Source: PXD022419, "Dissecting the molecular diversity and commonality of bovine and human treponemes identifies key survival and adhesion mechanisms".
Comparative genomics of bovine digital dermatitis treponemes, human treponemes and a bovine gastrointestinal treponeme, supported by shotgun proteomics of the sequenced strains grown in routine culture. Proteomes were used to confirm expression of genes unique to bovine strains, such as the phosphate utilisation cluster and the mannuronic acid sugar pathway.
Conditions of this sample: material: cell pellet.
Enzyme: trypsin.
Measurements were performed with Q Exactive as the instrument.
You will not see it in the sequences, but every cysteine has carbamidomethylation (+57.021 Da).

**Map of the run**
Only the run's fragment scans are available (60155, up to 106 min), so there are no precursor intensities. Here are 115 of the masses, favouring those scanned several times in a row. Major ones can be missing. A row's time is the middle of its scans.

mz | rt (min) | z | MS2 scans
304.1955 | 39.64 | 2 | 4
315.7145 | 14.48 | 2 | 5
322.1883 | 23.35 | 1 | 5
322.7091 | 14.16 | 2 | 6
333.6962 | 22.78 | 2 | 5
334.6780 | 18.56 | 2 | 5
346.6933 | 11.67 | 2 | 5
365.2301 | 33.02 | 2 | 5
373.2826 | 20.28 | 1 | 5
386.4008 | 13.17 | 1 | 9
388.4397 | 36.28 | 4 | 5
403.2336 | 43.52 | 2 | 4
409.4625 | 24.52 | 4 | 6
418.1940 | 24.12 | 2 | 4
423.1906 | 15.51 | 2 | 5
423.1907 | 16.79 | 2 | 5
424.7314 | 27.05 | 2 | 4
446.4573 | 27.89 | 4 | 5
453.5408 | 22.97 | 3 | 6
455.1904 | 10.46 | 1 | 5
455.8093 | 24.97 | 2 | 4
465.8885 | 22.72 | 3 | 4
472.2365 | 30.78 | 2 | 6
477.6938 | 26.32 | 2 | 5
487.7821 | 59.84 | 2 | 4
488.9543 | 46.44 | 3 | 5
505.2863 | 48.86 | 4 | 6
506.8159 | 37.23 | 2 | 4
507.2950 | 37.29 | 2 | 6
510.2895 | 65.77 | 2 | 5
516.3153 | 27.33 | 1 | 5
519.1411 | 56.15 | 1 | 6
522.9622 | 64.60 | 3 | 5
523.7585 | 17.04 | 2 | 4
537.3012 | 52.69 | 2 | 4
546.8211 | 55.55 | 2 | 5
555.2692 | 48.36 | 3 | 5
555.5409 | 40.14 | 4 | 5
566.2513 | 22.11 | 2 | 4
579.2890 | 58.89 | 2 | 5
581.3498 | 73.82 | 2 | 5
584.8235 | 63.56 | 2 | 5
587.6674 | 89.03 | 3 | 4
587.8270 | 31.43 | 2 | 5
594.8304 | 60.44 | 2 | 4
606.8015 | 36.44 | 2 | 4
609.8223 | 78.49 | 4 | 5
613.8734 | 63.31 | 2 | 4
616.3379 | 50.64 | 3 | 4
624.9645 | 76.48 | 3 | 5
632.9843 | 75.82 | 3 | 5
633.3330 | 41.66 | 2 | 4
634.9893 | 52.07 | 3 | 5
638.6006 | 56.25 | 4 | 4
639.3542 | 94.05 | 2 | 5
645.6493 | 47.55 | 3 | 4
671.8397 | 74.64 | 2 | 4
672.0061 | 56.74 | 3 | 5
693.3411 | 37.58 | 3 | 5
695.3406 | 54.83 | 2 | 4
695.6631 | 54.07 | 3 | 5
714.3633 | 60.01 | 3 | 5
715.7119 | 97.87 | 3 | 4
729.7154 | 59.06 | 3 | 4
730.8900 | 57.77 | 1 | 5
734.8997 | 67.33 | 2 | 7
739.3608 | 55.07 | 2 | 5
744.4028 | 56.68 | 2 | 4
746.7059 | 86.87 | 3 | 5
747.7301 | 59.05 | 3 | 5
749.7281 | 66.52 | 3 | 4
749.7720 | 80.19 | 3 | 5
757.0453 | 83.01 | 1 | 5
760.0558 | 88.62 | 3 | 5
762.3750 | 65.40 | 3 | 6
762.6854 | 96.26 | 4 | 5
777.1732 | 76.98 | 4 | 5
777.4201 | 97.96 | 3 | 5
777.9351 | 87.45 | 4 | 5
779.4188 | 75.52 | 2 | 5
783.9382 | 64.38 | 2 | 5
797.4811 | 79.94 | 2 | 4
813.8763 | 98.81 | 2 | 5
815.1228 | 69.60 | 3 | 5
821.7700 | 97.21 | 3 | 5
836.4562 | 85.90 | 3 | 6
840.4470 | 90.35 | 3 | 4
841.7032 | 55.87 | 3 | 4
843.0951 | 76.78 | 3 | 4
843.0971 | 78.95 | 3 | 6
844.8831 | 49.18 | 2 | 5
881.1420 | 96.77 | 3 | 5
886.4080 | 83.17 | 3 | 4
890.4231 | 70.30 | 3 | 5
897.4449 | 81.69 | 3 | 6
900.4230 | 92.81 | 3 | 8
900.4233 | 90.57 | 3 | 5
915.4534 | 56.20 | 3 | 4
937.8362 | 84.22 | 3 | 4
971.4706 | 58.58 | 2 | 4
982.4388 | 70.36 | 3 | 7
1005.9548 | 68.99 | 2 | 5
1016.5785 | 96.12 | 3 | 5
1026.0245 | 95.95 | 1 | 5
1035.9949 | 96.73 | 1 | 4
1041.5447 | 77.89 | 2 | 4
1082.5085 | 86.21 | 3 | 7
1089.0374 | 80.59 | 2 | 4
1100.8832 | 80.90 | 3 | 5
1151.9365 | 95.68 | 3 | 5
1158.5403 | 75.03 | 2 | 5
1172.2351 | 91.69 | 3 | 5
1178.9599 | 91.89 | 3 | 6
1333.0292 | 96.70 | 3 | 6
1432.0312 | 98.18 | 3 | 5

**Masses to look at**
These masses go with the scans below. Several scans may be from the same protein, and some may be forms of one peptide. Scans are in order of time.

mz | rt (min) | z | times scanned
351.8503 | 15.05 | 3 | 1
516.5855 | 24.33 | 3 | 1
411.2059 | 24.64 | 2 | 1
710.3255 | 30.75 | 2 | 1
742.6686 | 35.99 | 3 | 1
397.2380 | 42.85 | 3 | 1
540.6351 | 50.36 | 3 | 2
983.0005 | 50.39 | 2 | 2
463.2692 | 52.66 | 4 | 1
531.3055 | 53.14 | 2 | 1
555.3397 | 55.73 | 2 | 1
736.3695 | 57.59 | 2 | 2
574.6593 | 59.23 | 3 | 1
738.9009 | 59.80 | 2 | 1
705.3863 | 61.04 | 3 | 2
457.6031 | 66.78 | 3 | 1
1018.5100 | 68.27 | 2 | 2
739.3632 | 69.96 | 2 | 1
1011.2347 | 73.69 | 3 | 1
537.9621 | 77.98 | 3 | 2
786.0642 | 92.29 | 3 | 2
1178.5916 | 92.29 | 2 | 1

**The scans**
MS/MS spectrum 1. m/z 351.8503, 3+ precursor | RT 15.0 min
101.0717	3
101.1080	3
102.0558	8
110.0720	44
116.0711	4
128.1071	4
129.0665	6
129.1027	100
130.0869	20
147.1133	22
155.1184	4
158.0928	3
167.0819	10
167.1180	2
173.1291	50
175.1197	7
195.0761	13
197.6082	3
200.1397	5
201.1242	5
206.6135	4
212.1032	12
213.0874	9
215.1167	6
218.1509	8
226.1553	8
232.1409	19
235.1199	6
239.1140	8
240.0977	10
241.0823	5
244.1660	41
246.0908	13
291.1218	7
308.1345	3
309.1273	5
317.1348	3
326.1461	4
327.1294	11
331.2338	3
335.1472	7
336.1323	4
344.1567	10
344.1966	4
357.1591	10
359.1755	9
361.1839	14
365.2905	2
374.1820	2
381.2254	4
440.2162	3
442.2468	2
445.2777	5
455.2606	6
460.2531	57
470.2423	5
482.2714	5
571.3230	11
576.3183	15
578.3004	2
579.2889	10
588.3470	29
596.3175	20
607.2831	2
Fragment ions:
a1 101.0717
imm(K) 101.1080
imm(E) 102.0558
imm(H) 110.0720
y1-H2O 129.1027
y1-NH3 130.0869
y1 147.1133
y2-H2O 226.1553
b2-H2O 240.0977
b2-NH3 241.0823
y2 244.1660
b3-H2O 327.1294
y3 381.2254
b4-H2O 440.2162
y4 482.2714
y5-H2O 578.3004
y5-NH3 579.2889
y5 596.3175
Proposed peptide: QESINTHPK - very strong
Source protein: Selenium-dependent molybdenum hydroxylase 1 (xdh, A0A0B7GUE1, Treponema phagedenis)

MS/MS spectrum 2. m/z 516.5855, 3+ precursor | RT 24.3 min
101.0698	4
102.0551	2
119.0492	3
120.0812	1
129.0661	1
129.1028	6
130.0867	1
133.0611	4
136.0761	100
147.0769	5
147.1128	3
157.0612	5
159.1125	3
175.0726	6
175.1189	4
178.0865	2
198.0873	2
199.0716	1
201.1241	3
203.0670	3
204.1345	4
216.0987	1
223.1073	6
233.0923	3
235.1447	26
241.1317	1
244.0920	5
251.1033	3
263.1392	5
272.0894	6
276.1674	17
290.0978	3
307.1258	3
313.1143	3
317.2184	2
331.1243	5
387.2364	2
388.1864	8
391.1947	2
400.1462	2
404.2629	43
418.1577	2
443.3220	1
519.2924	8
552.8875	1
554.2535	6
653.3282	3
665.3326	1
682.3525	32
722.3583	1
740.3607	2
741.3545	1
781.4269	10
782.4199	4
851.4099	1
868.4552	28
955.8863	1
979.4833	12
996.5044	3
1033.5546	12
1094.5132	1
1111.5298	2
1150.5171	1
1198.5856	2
Fragment ions:
imm(Q) 101.0698
y1-H2O 129.1028
y1-NH3 130.0867
imm(Y) 136.0761
internal SS-CO 147.0769
y1 147.1128
internal SS-H2O 157.0612
internal SS 175.0726
internal QS-H2O 198.0873
internal SD 203.0670
internal QS 216.0987
internal YS-CO 223.1073
internal YS-H2O 233.0923
a2 235.1447
internal DQ 244.0920
internal YS 251.1033
b2 263.1392
internal SSD-H2O 272.0894
internal SSD 290.0978
internal SDQ-H2O 313.1143
internal SDQ 331.1243
y3-NH3 387.2364
y3 404.2629
internal SSDQ 418.1577
y4 519.2924
y5-NH3 665.3326
y5 682.3525
y6 781.4269
y7-NH3 851.4099
y7 868.4552
y8-NH3 979.4833
y8 996.5044
y9-NH3 1094.5132
y9 1111.5298
y10 1198.5856
Proposed peptide: VYSSDQSVYDTRK - very strong
Source protein: Selenium-dependent molybdenum hydroxylase 1 (xdh, A0A0B7GUE1, Treponema phagedenis)

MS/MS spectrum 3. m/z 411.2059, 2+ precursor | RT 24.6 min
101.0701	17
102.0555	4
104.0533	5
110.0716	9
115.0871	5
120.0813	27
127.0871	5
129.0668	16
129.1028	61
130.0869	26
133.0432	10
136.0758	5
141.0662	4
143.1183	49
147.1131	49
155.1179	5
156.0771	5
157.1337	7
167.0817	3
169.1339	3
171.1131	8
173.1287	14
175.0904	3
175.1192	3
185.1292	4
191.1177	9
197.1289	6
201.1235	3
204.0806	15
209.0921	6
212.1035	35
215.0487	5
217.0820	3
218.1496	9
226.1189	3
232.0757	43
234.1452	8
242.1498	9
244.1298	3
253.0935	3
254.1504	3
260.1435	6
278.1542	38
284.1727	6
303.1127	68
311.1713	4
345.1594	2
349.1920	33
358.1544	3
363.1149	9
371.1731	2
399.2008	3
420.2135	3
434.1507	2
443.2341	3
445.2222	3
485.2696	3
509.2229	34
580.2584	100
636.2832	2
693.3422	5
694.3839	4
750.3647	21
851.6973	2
Fragment ions:
a2 101.0701
imm(M) 104.0533
b2 129.0668
y1-H2O 129.1028
y1-NH3 130.0869
imm(C(cam)) 133.0432
internal GI-CO 143.1183
y1 147.1131
internal IA-CO 157.1337
internal GI 171.1131
internal IA 185.1292
internal AC-CO 204.0806
internal AC 232.0757
b3 242.1498
y2-H2O 260.1435
y2 278.1542
internal ACA 303.1127
internal IAC 345.1594
y3 349.1920
internal CAM 363.1149
internal ACAM 434.1507
y4 509.2229
y5 580.2584
y6 693.3422
y7 750.3647
Proposed peptide: AGIACAMK - very strong
Source protein: Selenium-dependent molybdenum hydroxylase 1 (xdh, A0A0B7GUE1, Treponema phagedenis)

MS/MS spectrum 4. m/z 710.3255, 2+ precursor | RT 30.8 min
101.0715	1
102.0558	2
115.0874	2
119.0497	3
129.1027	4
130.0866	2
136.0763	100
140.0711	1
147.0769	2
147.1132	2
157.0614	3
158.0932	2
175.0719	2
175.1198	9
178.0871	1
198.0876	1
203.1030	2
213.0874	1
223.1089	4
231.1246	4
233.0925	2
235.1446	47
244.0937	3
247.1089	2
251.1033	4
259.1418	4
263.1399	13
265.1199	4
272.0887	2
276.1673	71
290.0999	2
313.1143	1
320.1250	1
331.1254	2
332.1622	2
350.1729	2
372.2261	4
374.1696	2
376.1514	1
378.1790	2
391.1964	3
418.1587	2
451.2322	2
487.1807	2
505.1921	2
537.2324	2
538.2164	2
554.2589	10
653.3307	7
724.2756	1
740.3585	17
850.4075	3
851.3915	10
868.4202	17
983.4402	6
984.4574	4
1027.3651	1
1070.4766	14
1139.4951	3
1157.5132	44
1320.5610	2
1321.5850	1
Compared with scan 2, this peptide measures about 128.10 Da lighter. The peaks in common include scan 2's b2. Moved by the same mass: scan 2's y3 to 276.1673 (y2 here), y4 to 391.1964 (y3 here), y5 to 554.2589 (y4 here), y6 to 653.3307 (y5 here), y7 to 740.3585 (y6 here).
Fragment ions:
imm(Q) 101.0715
imm(Y) 136.0763
internal SS-CO 147.0769
internal SS-H2O 157.0614
y1-NH3 158.0932
internal SS 175.0719
y1 175.1198
internal YS-CO 223.1089
internal YS-H2O 233.0925
a2 235.1446
internal DQ 244.0937
internal YS 251.1033
y2-NH3 259.1418
b2 263.1399
internal SSD-H2O 272.0887
y2 276.1673
internal SSD 290.0999
internal SDQ-H2O 313.1143
internal SDQ 331.1254
b3-H2O 332.1622
b3 350.1729
y3-NH3 374.1696
y3 391.1964
internal SSDQ 418.1587
y4-NH3 537.2324
y4 554.2589
y5 653.3307
y6 740.3585
y7-H2O 850.4075
y7-NH3 851.3915
y7 868.4202
y8 983.4402
y9 1070.4766
y10-H2O 1139.4951
y10 1157.5132
y11 1320.5610
Proposed peptide: VYSSDQSVYDTR - very strong
Source protein: Selenium-dependent molybdenum hydroxylase 1 (xdh, A0A0B7GUE1, Treponema phagedenis)

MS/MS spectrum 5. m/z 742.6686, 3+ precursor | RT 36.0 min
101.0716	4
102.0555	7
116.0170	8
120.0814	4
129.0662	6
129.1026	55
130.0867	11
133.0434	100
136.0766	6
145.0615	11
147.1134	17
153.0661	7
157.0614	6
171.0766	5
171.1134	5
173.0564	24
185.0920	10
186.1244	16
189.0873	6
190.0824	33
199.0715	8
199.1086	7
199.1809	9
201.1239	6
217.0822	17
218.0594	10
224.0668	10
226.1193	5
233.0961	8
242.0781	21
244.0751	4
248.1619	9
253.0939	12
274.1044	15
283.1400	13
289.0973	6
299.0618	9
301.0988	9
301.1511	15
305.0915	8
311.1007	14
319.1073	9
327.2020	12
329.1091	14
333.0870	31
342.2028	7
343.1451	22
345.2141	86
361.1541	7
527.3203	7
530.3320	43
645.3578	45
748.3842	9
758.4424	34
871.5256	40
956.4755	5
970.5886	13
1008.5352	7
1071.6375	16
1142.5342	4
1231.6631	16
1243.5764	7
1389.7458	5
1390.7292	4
Fragment ions:
internal GA-CO 101.0716
imm(E) 102.0555
internal GA 129.0662
y1-H2O 129.1026
y1-NH3 130.0867
imm(C(cam)) 133.0434
a2 145.0615
y1 147.1134
internal PT-CO 171.1134
b2 173.0564
internal GK 186.1244
internal SE-CO 189.0873
internal SE-H2O 199.0715
internal PT 199.1086
internal TV 201.1239
internal SE 217.0822
internal GC 218.0594
y2 248.1619
internal SEG 274.1044
internal GAC 289.0973
internal CGT-H2O 301.0988
internal DGK 301.1511
a3 305.0915
internal CGT 319.1073
y3-H2O 327.2020
b3 333.0870
internal LID 342.2028
internal CTV-H2O 343.1451
y3 345.2141
internal CTV 361.1541
y10-H2O++ 527.3203
y5 530.3320
y6 645.3578
y7 758.4424
y8 871.5256
y9 970.5886
y10 1071.6375
y11 1231.6631
y13 1389.7458
Proposed peptide: DGCSEGACGTCTVLIDGKPTK - very strong
Source protein: Selenium-dependent molybdenum hydroxylase 1 (xdh, A0A0B7GUE1, Treponema phagedenis)

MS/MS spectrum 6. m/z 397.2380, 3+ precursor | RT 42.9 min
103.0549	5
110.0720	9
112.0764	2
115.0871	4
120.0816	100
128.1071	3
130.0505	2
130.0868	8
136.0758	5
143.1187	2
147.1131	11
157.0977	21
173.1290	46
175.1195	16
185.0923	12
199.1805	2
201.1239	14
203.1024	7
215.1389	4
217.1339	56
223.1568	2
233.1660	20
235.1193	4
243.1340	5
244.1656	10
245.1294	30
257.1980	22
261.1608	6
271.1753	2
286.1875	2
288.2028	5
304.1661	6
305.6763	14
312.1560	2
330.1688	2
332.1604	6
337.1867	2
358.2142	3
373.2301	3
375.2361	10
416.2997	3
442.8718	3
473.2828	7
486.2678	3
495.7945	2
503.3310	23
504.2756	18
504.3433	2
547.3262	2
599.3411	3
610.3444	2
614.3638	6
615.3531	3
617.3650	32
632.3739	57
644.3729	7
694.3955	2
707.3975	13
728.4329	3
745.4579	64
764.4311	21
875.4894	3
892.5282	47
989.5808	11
Fragment ions:
imm(F) 120.0816
y1-NH3 130.0868
y1 147.1131
internal SP-CO 157.0977
a2 173.1290
internal SP 185.0923
b2 201.1239
internal IE-CO 215.1389
internal PF-CO 217.1339
internal FI-CO 233.1660
internal IE 243.1340
internal PF 245.1294
internal FI 261.1608
y2-NH3 286.1875
internal IES-H2O 312.1560
internal IES 330.1688
internal SPF 332.1604
internal PFI 358.2142
y6++ 373.2301
y3 416.2997
internal ESLR 486.2678
y4 503.3310
y5-H2O 614.3638
y5-NH3 615.3531
y5 632.3739
y6-NH3 728.4329
y6 745.4579
y7 892.5282
y8 989.5808
Proposed peptide: ISPFIESLRK - very strong
Source protein: MgtC/SapB/SrpB/YhiD N-terminal domain-containing protein (TPHV1_120059, A0A0B7GVD4, Treponema phagedenis)

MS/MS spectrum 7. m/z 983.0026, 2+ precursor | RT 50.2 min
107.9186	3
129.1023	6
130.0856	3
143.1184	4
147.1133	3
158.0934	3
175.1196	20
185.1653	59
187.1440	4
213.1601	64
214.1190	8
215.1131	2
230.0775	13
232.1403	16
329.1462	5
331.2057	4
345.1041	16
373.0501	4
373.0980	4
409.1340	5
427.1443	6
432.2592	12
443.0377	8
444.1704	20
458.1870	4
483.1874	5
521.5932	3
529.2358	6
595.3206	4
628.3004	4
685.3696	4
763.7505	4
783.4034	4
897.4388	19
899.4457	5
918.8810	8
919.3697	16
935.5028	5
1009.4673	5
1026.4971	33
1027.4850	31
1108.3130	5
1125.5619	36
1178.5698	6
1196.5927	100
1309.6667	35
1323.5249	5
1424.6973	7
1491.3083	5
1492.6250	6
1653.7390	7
Fragment ions:
y1-NH3 158.0934
y1 175.1196
a2 185.1653
b2 213.1601
internal VN 214.1190
y2-NH3 215.1131
internal ND 230.0775
y2 232.1403
internal VND 329.1462
y3 331.2057
internal NDD 345.1041
y4 432.2592
internal VNDD 444.1704
internal NDDI 458.1870
y5 595.3206
y7 783.4034
y8 897.4388
y9-NH3 1009.4673
y9 1026.4971
y10 1125.5619
y11-H2O 1178.5698
y11 1196.5927
y12 1309.6667
y13 1424.6973
y15 1653.7390
Proposed peptide: VIVNDDIAVENSTYTVGR - very strong
Source protein: Dihydroxyacetone kinase subunit DhaK (dhaK, A0A0B7H1D8, Treponema phagedenis)

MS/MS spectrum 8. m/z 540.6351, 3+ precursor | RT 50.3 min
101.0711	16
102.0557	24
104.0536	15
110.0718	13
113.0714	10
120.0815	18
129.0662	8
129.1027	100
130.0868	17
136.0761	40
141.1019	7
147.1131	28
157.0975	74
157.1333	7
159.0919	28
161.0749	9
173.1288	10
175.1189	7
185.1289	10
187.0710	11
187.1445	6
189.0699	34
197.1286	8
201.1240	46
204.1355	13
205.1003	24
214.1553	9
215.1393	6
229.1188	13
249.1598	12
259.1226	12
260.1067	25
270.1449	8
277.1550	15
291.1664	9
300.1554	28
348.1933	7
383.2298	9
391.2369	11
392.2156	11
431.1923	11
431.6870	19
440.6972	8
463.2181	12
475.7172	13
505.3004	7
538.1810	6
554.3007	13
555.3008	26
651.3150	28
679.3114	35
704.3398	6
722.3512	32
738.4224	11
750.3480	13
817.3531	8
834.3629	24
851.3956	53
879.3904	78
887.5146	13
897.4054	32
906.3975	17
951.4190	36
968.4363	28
Fragment ions:
imm(M) 104.0536
y1-H2O 129.1027
y1-NH3 130.0868
y1 147.1131
y2 204.1355
a2 205.1003
y4 392.2156
y5 505.3004
y9 887.5146
Proposed peptide: TMGMALKPATLLSTGK - strong
Source protein: Dihydroxyacetone kinase subunit DhaK (dhaK, A0A0B7H1D8, Treponema phagedenis)

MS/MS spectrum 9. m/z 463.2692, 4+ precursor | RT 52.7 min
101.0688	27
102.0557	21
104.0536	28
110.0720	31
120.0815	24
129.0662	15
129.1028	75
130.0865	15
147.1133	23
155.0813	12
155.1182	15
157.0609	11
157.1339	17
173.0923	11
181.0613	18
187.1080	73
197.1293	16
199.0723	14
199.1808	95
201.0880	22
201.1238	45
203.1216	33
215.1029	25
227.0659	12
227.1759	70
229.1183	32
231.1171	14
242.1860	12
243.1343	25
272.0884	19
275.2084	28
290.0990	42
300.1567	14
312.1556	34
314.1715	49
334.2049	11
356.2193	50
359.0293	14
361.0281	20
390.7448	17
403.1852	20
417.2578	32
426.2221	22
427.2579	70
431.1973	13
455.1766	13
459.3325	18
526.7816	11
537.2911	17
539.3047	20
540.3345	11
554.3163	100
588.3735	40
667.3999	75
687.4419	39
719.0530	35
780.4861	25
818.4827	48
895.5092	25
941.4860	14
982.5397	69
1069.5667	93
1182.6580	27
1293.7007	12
Fragment ions:
imm(E) 102.0557
imm(H) 110.0720
y1-H2O 129.1028
y1-NH3 130.0865
y1 147.1133
internal EA-CO 173.0923
a2 199.1808
internal EA 201.0880
internal LS 201.1238
b2 227.1759
internal DI 229.1183
internal IE 243.1343
internal SSD-H2O 272.0884
internal SSD 290.0990
internal IEA 314.1715
y5++ 334.2049
b3 356.2193
y6++ 390.7448
internal LSSD 403.1852
y3 417.2578
b4 427.2579
y9-NH3++ 526.7816
y4-NH3 537.2911
b5 540.3345
y4 554.3163
y5 667.3999
y6 780.4861
y7 895.5092
y8 982.5397
y9 1069.5667
y10 1182.6580
y11-NH3 1293.7007
Proposed peptide: IIEAIQLSSDILHNRK - very strong
Source protein: Selenium-dependent molybdenum hydroxylase 1 (xdh, A0A0B7GUE1, Treponema phagedenis)
Further peaks fit a co-eluting peptide: EDIDVMVEALKK, 3+, precursor 463.92. Ions: y2 275.2084, y4 459.3325, y5 588.3735, y6 687.4419, y7 818.4827

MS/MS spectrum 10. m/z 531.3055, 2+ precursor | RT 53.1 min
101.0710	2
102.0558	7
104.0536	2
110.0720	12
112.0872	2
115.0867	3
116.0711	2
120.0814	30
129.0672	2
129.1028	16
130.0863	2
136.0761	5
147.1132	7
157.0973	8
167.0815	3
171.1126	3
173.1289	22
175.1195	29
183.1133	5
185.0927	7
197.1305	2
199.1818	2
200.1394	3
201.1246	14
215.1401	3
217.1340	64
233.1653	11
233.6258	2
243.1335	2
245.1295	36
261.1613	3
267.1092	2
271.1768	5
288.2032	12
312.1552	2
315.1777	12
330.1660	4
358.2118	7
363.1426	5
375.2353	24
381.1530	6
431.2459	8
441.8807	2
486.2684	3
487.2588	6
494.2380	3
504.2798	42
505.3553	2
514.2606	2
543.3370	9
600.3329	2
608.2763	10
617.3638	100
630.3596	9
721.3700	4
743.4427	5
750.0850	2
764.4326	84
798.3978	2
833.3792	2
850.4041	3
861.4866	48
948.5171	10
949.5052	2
Against scan 6, this peptide measures about 128.10 Da lighter. The peaks in common include that scan's b2. Shifted by that mass: scan 6's y3 to 288.2032 (y2 here), y4 to 375.2353 (y3 here), y5 to 504.2798 (y4 here), y6 to 617.3638 (y5 here), y7 to 764.4326 (y6 here).
Fragment ions:
imm(E) 102.0558
imm(R-NH3) 112.0872
imm(F) 120.0814
internal SP-CO 157.0973
internal SP-H2O 167.0815
a2 173.1289
y1 175.1195
b2-H2O 183.1133
internal SP 185.0927
b2 201.1246
internal IE-CO 215.1401
internal PF-CO 217.1340
internal FI-CO 233.1653
internal IE 243.1335
internal PF 245.1295
internal FI 261.1613
y2-NH3 271.1768
y2 288.2032
internal IES-H2O 312.1552
internal IES 330.1660
y3-NH3 358.2118
y3 375.2353
y7++ 431.2459
y4-H2O 486.2684
internal PFIE 487.2588
y4 504.2798
y5-NH3 600.3329
y5 617.3638
y6 764.4326
y7 861.4866
y8 948.5171
Proposed peptide: ISPFIESLR - very strong
Source protein: MgtC/SapB/SrpB/YhiD N-terminal domain-containing protein (TPHV1_120059, A0A0B7GVD4, Treponema phagedenis)
Further peaks fit a co-eluting peptide: HENINLEIVNELR, 3+, precursor 531.62. Ions: b2 267.1092, b3 381.1530, b4 494.2380, b5 608.2763, y5 630.3596, b6 721.3700, y6 743.4427, b7 850.4041

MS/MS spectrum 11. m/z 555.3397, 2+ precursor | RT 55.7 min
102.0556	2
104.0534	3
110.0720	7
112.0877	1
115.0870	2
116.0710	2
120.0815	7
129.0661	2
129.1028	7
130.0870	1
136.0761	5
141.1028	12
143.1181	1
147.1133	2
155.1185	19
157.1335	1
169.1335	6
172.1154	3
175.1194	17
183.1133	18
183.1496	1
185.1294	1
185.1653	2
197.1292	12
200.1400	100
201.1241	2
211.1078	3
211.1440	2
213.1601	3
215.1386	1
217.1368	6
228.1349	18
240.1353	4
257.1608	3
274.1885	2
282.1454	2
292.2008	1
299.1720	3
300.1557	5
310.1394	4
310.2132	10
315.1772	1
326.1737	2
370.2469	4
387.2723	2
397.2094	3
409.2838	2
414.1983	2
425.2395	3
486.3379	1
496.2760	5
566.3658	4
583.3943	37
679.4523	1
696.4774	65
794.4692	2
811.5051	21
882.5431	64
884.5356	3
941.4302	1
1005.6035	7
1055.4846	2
Fragment ions:
imm(R-NH3) 112.0877
internal IA-CO 157.1335
internal PV-CO 169.1335
y1 175.1194
internal LP-CO 183.1496
internal IA 185.1294
internal VI-CO 185.1653
internal PV 197.1292
a2 200.1400
b2-NH3 211.1078
internal LP 211.1440
internal VI 213.1601
b2 228.1349
y2-NH3 257.1608
y2 274.1885
b3-NH3 282.1454
y5++ 292.2008
b3 299.1720
internal IAD 300.1557
internal LPV 310.2132
internal DLP 326.1737
y3-NH3 370.2469
y3 387.2723
internal ADLP 397.2094
internal PVIV 409.2838
b4 414.1983
internal DLPV 425.2395
y4 486.3379
y5-NH3 566.3658
y5 583.3943
y6-NH3 679.4523
y6 696.4774
y7 811.5051
y8 882.5431
Proposed peptide: NIADLPVIVR - very strong
Source protein: Dihydroxyacetone kinase subunit DhaK (dhaK, A0A0B7H1D8, Treponema phagedenis)

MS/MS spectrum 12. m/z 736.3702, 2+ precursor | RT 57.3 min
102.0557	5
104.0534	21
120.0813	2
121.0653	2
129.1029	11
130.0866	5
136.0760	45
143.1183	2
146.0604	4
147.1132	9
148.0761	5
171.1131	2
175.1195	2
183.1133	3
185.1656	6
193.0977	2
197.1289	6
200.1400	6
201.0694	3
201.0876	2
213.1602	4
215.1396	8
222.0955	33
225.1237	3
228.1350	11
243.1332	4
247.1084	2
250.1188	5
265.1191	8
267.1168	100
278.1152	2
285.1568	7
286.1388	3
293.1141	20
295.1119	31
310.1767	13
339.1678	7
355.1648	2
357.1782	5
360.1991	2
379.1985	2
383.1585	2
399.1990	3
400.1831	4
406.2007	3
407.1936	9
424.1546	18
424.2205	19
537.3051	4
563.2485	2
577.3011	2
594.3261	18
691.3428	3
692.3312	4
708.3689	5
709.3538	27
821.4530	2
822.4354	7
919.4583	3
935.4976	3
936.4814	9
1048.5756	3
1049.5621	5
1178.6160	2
Fragment ions:
imm(E) 102.0557
imm(M) 104.0534
y1-H2O 129.1029
y1-NH3 130.0866
imm(Y) 136.0760
internal GL-CO 143.1183
y1 147.1132
internal GL 171.1131
internal LN-CO 200.1400
internal EL-CO 215.1396
internal EL-H2O 225.1237
internal LN 228.1350
internal EL 243.1332
internal NY-CO 250.1188
internal YE-CO 265.1191
a2 267.1168
internal NY 278.1152
internal ING 285.1568
internal YE 293.1141
b2 295.1119
y2 310.1767
internal ELN-H2O 339.1678
internal ELN 357.1782
internal NING 399.1990
internal YEL 406.2007
y3-NH3 407.1936
b3 424.1546
y3 424.2205
y4 537.3051
y5-NH3 577.3011
y5 594.3261
y6-NH3 691.3428
y6 708.3689
y7 821.4530
y8 935.4976
y9 1048.5756
Proposed peptide: MYELNINGLNYK - very strong
Source protein: Selenium-dependent molybdenum hydroxylase 1 (xdh, A0A0B7GUE1, Treponema phagedenis)

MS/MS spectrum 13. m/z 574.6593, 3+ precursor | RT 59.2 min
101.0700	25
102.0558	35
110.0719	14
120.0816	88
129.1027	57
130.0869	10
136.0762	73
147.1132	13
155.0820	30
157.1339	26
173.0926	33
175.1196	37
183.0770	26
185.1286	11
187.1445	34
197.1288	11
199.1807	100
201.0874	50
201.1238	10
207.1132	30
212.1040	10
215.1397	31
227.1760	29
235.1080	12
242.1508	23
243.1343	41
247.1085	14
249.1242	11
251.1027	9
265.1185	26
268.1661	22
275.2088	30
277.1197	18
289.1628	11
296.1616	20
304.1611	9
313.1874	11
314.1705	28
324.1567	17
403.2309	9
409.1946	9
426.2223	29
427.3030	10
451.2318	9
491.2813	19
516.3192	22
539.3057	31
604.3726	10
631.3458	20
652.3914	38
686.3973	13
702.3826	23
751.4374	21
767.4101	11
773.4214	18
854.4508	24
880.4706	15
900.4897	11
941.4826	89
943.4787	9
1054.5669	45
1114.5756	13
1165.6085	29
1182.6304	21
Against scan 9, this peptide measures about 128.09 Da lighter. Shared peaks include that scan's b2. Shifted by that mass: that scan's y3 to 289.1628 (y2 here), y4 to 426.2223 (y3 here), y5 to 539.3057 (y4 here), y6 to 652.3914 (y5 here), y8 to 854.4508 (y7 here).
Fragment ions:
imm(Q) 101.0700
imm(E) 102.0558
imm(H) 110.0719
y1 175.1196
a2 199.1807
b2 227.1760
y2 289.1628
internal AIQ 313.1874
y3-NH3 409.1946
y3 426.2223
y4 539.3057
y5 652.3914
y7 854.4508
y8 941.4826
y9 1054.5669
y10-NH3 1165.6085
y10 1182.6304
Proposed peptide: IIEAIQLSSDILHNR - very strong
Source protein: Selenium-dependent molybdenum hydroxylase 1 (xdh, A0A0B7GUE1, Treponema phagedenis)
Further peaks fit a co-eluting peptide: EAIEYSFEFLTDKK, 3+, precursor 573.96. Ions: y1 147.1132, b2 201.0874, y2 275.2088, b3 314.1705, y4 491.2813, y5 604.3726, y6 751.4374, y9 1114.5756

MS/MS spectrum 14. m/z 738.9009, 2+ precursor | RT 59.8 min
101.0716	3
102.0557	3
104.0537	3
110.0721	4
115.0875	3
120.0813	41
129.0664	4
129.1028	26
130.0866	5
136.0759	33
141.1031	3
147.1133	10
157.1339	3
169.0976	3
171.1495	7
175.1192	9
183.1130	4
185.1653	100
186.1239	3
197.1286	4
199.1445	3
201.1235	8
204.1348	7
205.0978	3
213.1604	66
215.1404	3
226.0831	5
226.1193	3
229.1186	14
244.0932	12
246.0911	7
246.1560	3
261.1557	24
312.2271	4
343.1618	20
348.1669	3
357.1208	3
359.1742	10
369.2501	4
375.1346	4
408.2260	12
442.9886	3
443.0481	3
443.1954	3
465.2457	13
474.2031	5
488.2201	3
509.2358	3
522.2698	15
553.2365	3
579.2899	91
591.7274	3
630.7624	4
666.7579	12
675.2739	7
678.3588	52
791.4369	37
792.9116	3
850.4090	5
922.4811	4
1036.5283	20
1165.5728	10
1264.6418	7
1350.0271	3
Fragment ions:
imm(E) 102.0557
imm(M) 104.0537
imm(F) 120.0813
y1-H2O 129.1028
y1-NH3 130.0866
y1 147.1133
internal VV-CO 171.1495
a2 185.1653
y2-H2O 186.1239
internal VV 199.1445
internal VE-CO 201.1235
y2 204.1348
internal GF 205.0978
b2 213.1604
internal EN-H2O 226.0831
internal VE 229.1186
internal EN 244.0932
internal NM 246.0911
y3 261.1557
b3 312.2271
internal VEN 343.1618
internal ENM-H2O 357.1208
internal NML 359.1742
internal ENM 375.1346
y4 408.2260
y5 465.2457
internal VENM 474.2031
internal ENML 488.2201
y6 522.2698
y7 579.2899
y8 678.3588
y9 791.4369
y10 922.4811
y11 1036.5283
y12 1165.5728
y13 1264.6418
Proposed peptide: IVVENMLVGGGFGGK - very strong
Source protein: Selenium-dependent molybdenum hydroxylase 1 (xdh, A0A0B7GUE1, Treponema phagedenis)

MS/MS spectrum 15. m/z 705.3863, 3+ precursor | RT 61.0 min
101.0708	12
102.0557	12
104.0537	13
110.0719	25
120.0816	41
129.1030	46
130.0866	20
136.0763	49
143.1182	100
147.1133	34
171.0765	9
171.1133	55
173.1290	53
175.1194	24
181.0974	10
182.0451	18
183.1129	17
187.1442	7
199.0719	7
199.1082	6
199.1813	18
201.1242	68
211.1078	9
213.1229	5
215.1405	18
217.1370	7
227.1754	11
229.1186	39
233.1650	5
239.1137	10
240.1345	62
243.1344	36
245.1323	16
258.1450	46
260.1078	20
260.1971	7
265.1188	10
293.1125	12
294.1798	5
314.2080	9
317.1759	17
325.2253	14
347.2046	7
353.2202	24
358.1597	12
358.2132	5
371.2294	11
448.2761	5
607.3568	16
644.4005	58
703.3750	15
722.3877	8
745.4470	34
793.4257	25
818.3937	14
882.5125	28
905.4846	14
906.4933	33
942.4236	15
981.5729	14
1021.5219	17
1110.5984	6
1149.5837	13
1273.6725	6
Fragment ions:
imm(E) 102.0557
imm(H) 110.0719
y1-H2O 129.1030
y1-NH3 130.0866
imm(Y) 136.0763
a2 143.1182
y1 147.1133
b2 171.1133
internal LS-CO 173.1290
internal TP-H2O 181.0974
internal LS-H2O 183.1129
internal TI-CO 187.1442
internal TP 199.1082
internal LI-CO 199.1813
internal LS 201.1242
internal EV-H2O 211.1078
internal TI 215.1405
internal LI 227.1754
internal EV 229.1186
internal HT 239.1137
b3-H2O 240.1345
internal IE 243.1344
b3 258.1450
y2 260.1971
internal EY-CO 265.1188
internal EY 293.1125
internal LSL 314.2080
b4-H2O 353.2202
internal EVE 358.1597
b4 371.2294
y4 448.2761
y6 644.4005
y7 745.4470
y8 882.5125
y9 981.5729
y11 1273.6725
Proposed peptide: GLSLIEVEYEVHTPVSTIK - very strong
Source protein: Selenium-dependent molybdenum hydroxylase 1 (xdh, A0A0B7GUE1, Treponema phagedenis)
Further peaks fit a co-eluting peptide: DM[+15.9949]QDLADFIATR, 2+, precursor 706.33. Ions: y1 175.1194, y3 347.2046, y5 607.3568, y6 722.3877, y7 793.4257, y10 1149.5837

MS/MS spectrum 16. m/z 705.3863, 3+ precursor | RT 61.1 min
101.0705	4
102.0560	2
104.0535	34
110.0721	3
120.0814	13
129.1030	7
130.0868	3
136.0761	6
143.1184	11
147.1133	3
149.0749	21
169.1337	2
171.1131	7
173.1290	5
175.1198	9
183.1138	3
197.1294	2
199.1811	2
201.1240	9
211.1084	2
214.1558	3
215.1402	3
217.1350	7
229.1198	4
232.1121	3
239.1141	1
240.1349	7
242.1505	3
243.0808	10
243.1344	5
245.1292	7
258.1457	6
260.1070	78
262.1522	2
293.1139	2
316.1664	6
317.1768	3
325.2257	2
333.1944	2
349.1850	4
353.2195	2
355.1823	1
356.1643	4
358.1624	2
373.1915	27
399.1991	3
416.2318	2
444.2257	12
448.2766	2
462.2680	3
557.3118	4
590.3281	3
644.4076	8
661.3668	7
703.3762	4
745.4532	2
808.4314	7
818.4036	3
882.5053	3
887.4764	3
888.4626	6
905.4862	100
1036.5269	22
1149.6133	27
The same precursor as scan 15 and at about the same time. Recurring here: that scan's b2, b3, y1, y4, y6, y7 and y8.
Fragment ions:
imm(E) 102.0560
imm(H) 110.0721
y1-H2O 129.1030
y1-NH3 130.0868
imm(Y) 136.0761
a2 143.1184
y1 147.1133
b2 171.1131
b3-H2O 240.1349
b3 258.1457
b4-H2O 353.2195
y4 448.2766
y6 644.4076
y7 745.4532
y8 882.5053
Proposed peptide: GLSLIEVEYEVHTPVSTIK - strong
Source protein: Selenium-dependent molybdenum hydroxylase 1 (xdh, A0A0B7GUE1, Treponema phagedenis)
Further peaks fit a co-eluting peptide: MQLMPFAQISSR, 2+, precursor 704.86. Ions: y1 175.1198, b2 260.1070, y2 262.1522, y3 349.1850, b3 373.1915, y4 462.2680, y5 590.3281, y6 661.3668, y7 808.4314, y8 905.4862, y9 1036.5269, y10 1149.6133

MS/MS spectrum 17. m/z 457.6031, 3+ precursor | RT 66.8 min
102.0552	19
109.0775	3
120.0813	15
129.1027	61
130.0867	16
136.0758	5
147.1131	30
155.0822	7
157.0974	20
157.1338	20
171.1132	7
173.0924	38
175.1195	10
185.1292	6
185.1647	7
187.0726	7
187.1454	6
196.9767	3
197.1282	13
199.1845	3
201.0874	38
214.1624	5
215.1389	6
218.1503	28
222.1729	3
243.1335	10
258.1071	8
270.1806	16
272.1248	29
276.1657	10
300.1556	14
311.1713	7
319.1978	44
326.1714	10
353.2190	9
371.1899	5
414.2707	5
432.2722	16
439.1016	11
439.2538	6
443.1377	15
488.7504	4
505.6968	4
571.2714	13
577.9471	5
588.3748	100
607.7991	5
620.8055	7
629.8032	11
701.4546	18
Fragment ions:
imm(E) 102.0552
y1-H2O 129.1027
y1-NH3 130.0867
y1 147.1131
internal GV 157.0974
internal AL-CO 157.1338
internal IG 171.1132
a2 173.0924
internal AL 185.1292
internal EG 187.0726
internal LT-CO 187.1454
internal LT-H2O 197.1282
b2 201.0874
internal LT 215.1389
y2 218.1503
internal LE 243.1335
internal GVI 270.1806
b3 272.1248
internal LEG 300.1556
y3 319.1978
internal ALEG 371.1899
y4-H2O 414.2707
b6 571.2714
y6 588.3748
y7 701.4546
Proposed peptide: AEALEGVIGVLTAK - very strong
Source protein: Selenium-dependent molybdenum hydroxylase 1 (xdh, A0A0B7GUE1, Treponema phagedenis)

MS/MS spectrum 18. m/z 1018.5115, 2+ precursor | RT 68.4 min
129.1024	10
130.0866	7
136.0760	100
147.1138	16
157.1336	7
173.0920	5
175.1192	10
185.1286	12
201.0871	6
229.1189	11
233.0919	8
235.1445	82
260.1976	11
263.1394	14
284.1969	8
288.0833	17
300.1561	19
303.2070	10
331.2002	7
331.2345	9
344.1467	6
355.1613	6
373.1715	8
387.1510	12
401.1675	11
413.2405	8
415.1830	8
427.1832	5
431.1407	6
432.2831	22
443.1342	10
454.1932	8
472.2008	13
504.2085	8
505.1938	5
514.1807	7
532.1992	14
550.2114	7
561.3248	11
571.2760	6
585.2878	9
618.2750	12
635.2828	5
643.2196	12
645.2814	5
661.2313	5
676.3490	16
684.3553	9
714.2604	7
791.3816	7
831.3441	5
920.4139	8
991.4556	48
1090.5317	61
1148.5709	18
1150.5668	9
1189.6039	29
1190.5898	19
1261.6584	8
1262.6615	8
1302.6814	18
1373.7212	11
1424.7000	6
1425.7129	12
Fragment ions:
y1-H2O 129.1024
y1-NH3 130.0866
imm(Y) 136.0760
y1 147.1138
internal LA-CO 157.1336
internal TA 173.0920
internal LA 185.1286
internal AE 201.0871
internal DL 229.1189
a2 235.1445
y2 260.1976
b2 263.1394
internal ALV 284.1969
internal GDD 288.0833
internal DLA 300.1561
y3 331.2345
internal DDL 344.1467
internal VGDD 387.1510
internal GDDL 401.1675
internal DLAL 413.2405
internal DDLA 415.1830
internal AEDD 431.1407
y4 432.2831
b5-H2O 532.1992
b5 550.2114
y5 561.3248
b6-H2O 645.2814
y6 676.3490
y7 791.3816
y8 920.4139
y9 991.4556
y10 1090.5317
y11 1189.6039
y12 1302.6814
y13 1373.7212
Proposed peptide: YVGDDLALVVAEDDETALK - very strong
Source protein: Selenium-dependent molybdenum hydroxylase 1 (xdh, A0A0B7GUE1, Treponema phagedenis)

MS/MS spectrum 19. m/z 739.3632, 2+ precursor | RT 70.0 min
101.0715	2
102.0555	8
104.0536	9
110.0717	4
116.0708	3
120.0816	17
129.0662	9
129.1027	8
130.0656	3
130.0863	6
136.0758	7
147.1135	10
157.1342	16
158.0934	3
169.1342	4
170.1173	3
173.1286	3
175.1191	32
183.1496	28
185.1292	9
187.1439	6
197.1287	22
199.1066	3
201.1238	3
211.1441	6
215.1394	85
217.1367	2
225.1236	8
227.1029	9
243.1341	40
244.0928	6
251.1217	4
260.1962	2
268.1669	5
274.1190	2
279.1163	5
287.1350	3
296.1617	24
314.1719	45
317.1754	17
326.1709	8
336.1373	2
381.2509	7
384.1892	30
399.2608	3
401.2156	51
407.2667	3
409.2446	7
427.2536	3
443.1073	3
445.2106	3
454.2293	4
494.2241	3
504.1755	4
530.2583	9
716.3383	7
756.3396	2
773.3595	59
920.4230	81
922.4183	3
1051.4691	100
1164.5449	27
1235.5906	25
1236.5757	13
Fragment ions:
a1 102.0555
imm(M) 104.0536
imm(F) 120.0816
internal IA-CO 157.1342
y1-NH3 158.0934
y1 175.1191
internal IA 185.1292
internal EP-CO 199.1066
a2 215.1394
b2-H2O 225.1236
internal EP 227.1029
b2 243.1341
internal MF-CO 251.1217
internal MF 279.1163
y2-NH3 287.1350
b3-H2O 296.1617
b3 314.1719
internal MFG 336.1373
y3-NH3 384.1892
a4 399.2608
y3 401.2156
b4-H2O 409.2446
b4 427.2536
y4 530.2583
y5 716.3383
y6-NH3 756.3396
y6 773.3595
y7 920.4230
y8 1051.4691
y9 1164.5449
y10 1235.5906
Proposed peptide: EIAIMFGWEPER - very strong
Source protein: Selenium-dependent molybdenum hydroxylase 1 (xdh, A0A0B7GUE1, Treponema phagedenis)

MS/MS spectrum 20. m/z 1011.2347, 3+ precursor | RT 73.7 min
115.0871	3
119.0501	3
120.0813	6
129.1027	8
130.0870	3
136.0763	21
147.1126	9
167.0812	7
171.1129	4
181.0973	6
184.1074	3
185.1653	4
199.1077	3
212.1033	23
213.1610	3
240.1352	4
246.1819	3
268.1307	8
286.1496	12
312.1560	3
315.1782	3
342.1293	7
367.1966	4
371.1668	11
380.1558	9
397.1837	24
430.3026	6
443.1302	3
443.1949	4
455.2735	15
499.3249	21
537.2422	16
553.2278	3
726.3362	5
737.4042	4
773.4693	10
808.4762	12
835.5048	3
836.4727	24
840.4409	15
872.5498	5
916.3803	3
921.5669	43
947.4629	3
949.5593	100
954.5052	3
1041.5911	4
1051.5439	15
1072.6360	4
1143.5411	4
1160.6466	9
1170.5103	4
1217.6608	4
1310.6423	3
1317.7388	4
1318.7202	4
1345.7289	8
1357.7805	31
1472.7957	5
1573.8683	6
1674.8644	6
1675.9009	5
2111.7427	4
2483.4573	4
Fragment ions:
y1-H2O 129.1027
y1-NH3 130.0870
y1 147.1126
internal AV 171.1129
internal PN-CO 184.1074
internal VL-CO 185.1653
internal PN 212.1033
internal VL 213.1610
y2 246.1819
internal PNGQ 397.1837
y4 430.3026
b4 455.2735
b7 737.4042
y7 773.4693
a8 808.4762
b8 836.4727
y8 872.5498
a9 921.5669
b9 949.5593
b11 1160.6466
b12 1217.6608
a13 1317.7388
b13 1345.7289
y13 1357.7805
y14 1472.7957
y15 1573.8683
b16 1674.8644
Proposed peptide: NAIRPGQVLPNGQITDPSTSLVETLLAVK - very strong
Source protein: Selenium-dependent molybdenum hydroxylase 1 (xdh, A0A0B7GUE1, Treponema phagedenis)

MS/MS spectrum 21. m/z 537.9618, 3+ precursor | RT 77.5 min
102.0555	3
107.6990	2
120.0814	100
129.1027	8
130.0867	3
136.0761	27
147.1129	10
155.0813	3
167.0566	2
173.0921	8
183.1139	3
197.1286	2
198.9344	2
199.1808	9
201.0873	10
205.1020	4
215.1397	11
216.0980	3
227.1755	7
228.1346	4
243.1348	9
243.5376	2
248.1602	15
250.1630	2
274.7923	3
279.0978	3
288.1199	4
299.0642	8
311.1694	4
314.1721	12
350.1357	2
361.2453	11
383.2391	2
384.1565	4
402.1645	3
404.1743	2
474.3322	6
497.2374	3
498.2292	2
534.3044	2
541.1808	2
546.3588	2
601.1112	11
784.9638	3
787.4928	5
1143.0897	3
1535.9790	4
Fragment ions:
imm(E) 102.0555
imm(F) 120.0814
y1-H2O 129.1027
y1-NH3 130.0867
imm(Y) 136.0761
y1 147.1129
internal TA-H2O 155.0813
internal TA 173.0921
internal LT-H2O 197.1286
internal LL-CO 199.1808
internal AE 201.0873
internal LT 215.1397
internal NT 216.0980
internal LL 227.1755
b2 228.1346
internal EL 243.1348
y2 248.1602
internal DY 279.0978
internal TAD 288.1199
b3-H2O 311.1694
internal AEL 314.1721
internal ADY 350.1357
y3 361.2453
internal NTAD 402.1645
y4 474.3322
b5-H2O 497.2374
y7 787.4928
Proposed peptide: INTADYFAELLLTK - strong
Source protein: Dihydroxyacetone kinase subunit DhaK (dhaK, A0A0B7H1D8, Treponema phagedenis)

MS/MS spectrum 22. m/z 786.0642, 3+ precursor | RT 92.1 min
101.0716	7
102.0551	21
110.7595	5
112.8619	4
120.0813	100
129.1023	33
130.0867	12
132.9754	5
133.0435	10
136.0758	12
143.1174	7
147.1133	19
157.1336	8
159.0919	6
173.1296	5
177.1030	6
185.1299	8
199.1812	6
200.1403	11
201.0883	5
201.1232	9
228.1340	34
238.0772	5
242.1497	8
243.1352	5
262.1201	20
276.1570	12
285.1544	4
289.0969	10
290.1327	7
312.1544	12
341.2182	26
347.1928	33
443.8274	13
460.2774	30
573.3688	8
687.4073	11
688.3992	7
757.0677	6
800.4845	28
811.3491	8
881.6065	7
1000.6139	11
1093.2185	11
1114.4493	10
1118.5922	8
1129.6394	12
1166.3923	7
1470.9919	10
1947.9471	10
Fragment ions:
imm(Q) 101.0716
imm(E) 102.0551
imm(F) 120.0813
y1-H2O 129.1023
y1-NH3 130.0867
imm(C(cam)) 133.0435
y1 147.1133
internal AI-CO 157.1336
internal SL-CO 173.1296
a2 177.1030
internal AI 185.1299
internal LN-CO 200.1403
internal AE 201.0883
internal SL 201.1232
internal LN 228.1340
internal IE 243.1352
b3 262.1201
y2 276.1570
internal CQ 289.0969
internal LLN 341.2182
y3 347.1928
y4 460.2774
y5 573.3688
y6 687.4073
y7 800.4845
y9 1000.6139
b10 1114.4493
y10 1129.6394
Proposed peptide: GFGVCQSCFAIESLLNILAEK - very strong
Source protein: Selenium-dependent molybdenum hydroxylase 1 (xdh, A0A0B7GUE1, Treponema phagedenis)

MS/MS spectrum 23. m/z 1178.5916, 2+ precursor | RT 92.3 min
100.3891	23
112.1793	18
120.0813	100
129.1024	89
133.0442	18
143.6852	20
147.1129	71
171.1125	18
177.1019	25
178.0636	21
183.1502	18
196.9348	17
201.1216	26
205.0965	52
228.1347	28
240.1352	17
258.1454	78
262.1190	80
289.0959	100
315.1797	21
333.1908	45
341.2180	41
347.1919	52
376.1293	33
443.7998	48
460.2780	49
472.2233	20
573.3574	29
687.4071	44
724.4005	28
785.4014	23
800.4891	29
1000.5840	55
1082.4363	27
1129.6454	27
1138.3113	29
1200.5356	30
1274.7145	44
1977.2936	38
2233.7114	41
The same neutral mass as scan 22, at another charge and at about the same time. Recurring here: that scan's b3, y1, y3, y4, y5, y6, y7 and y10.
Fragment ions:
imm(F) 120.0813
y1-H2O 129.1024
imm(C(cam)) 133.0442
y1 147.1129
a2 177.1019
internal SL 201.1216
b2 205.0965
internal LN 228.1347
y2-H2O 258.1454
b3 262.1190
internal CQ 289.0959
internal LLN 341.2180
y3 347.1919
internal CQS 376.1293
y4 460.2780
y5 573.3574
y6 687.4071
y7 800.4891
y10 1129.6454
Proposed peptide: GFGVCQSCFAIESLLNILAEK - very strong
Source protein: Selenium-dependent molybdenum hydroxylase 1 (xdh, A0A0B7GUE1, Treponema phagedenis)

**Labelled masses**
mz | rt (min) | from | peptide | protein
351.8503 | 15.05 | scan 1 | QESINTHPK | xdh
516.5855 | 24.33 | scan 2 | VYSSDQSVYDTRK | xdh
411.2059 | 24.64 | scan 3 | AGIACAMK | xdh
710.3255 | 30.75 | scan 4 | VYSSDQSVYDTR | xdh
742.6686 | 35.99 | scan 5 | DGCSEGACGTCTVLIDGKPTK | xdh
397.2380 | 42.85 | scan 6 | ISPFIESLRK | MgtC/SapB/SrpB/YhiD N-terminal domain-containing protein (A0A0B7GVD4)
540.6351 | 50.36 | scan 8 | TMGMALKPATLLSTGK | dhaK
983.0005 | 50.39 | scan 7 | VIVNDDIAVENSTYTVGR | dhaK
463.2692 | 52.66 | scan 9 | IIEAIQLSSDILHNRK | xdh
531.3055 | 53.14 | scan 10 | ISPFIESLR | MgtC/SapB/SrpB/YhiD N-terminal domain-containing protein (A0A0B7GVD4)
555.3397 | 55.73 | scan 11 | NIADLPVIVR | dhaK
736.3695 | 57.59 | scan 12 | MYELNINGLNYK | xdh
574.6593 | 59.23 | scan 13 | IIEAIQLSSDILHNR | xdh
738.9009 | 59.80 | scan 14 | IVVENMLVGGGFGGK | xdh
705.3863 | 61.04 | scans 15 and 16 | GLSLIEVEYEVHTPVSTIK | xdh
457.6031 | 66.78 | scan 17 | AEALEGVIGVLTAK | xdh
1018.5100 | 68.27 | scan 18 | YVGDDLALVVAEDDETALK | xdh
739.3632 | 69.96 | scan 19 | EIAIMFGWEPER | xdh
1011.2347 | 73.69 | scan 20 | NAIRPGQVLPNGQITDPSTSLVETLLAVK | xdh
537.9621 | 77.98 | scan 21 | INTADYFAELLLTK | dhaK
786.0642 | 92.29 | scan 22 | GFGVCQSCFAIESLLNILAEK | xdh
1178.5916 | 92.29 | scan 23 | GFGVCQSCFAIESLLNILAEK | xdh

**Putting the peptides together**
- Scans 1, 2, 3, 4, 5, 9, 12, 13, 14, 15, 16, 17, 18, 19, 20, 22 and 23: 15 peptides of Selenium-dependent molybdenum hydroxylase 1 (xdh, A0A0B7GUE1, Treponema phagedenis). These scans cover residues 1-12, 34-54, 137-152, 214-227, 253-290, 358-397, 424-432, 507-527, 539-567 and 577-584 of its 849 residues.
- Scans 6 and 10: 2 peptides of MgtC/SapB/SrpB/YhiD N-terminal domain-containing protein (TPHV1_120059, A0A0B7GVD4, Treponema phagedenis). These scans cover residues 208-217 of its 226 residues.
- Scans 7, 8, 11 and 21: 4 peptides of Dihydroxyacetone kinase subunit DhaK (dhaK, A0A0B7H1D8, Treponema phagedenis). These scans cover residues 29-38, 129-146, 185-200 and 227-240 of its 330 residues.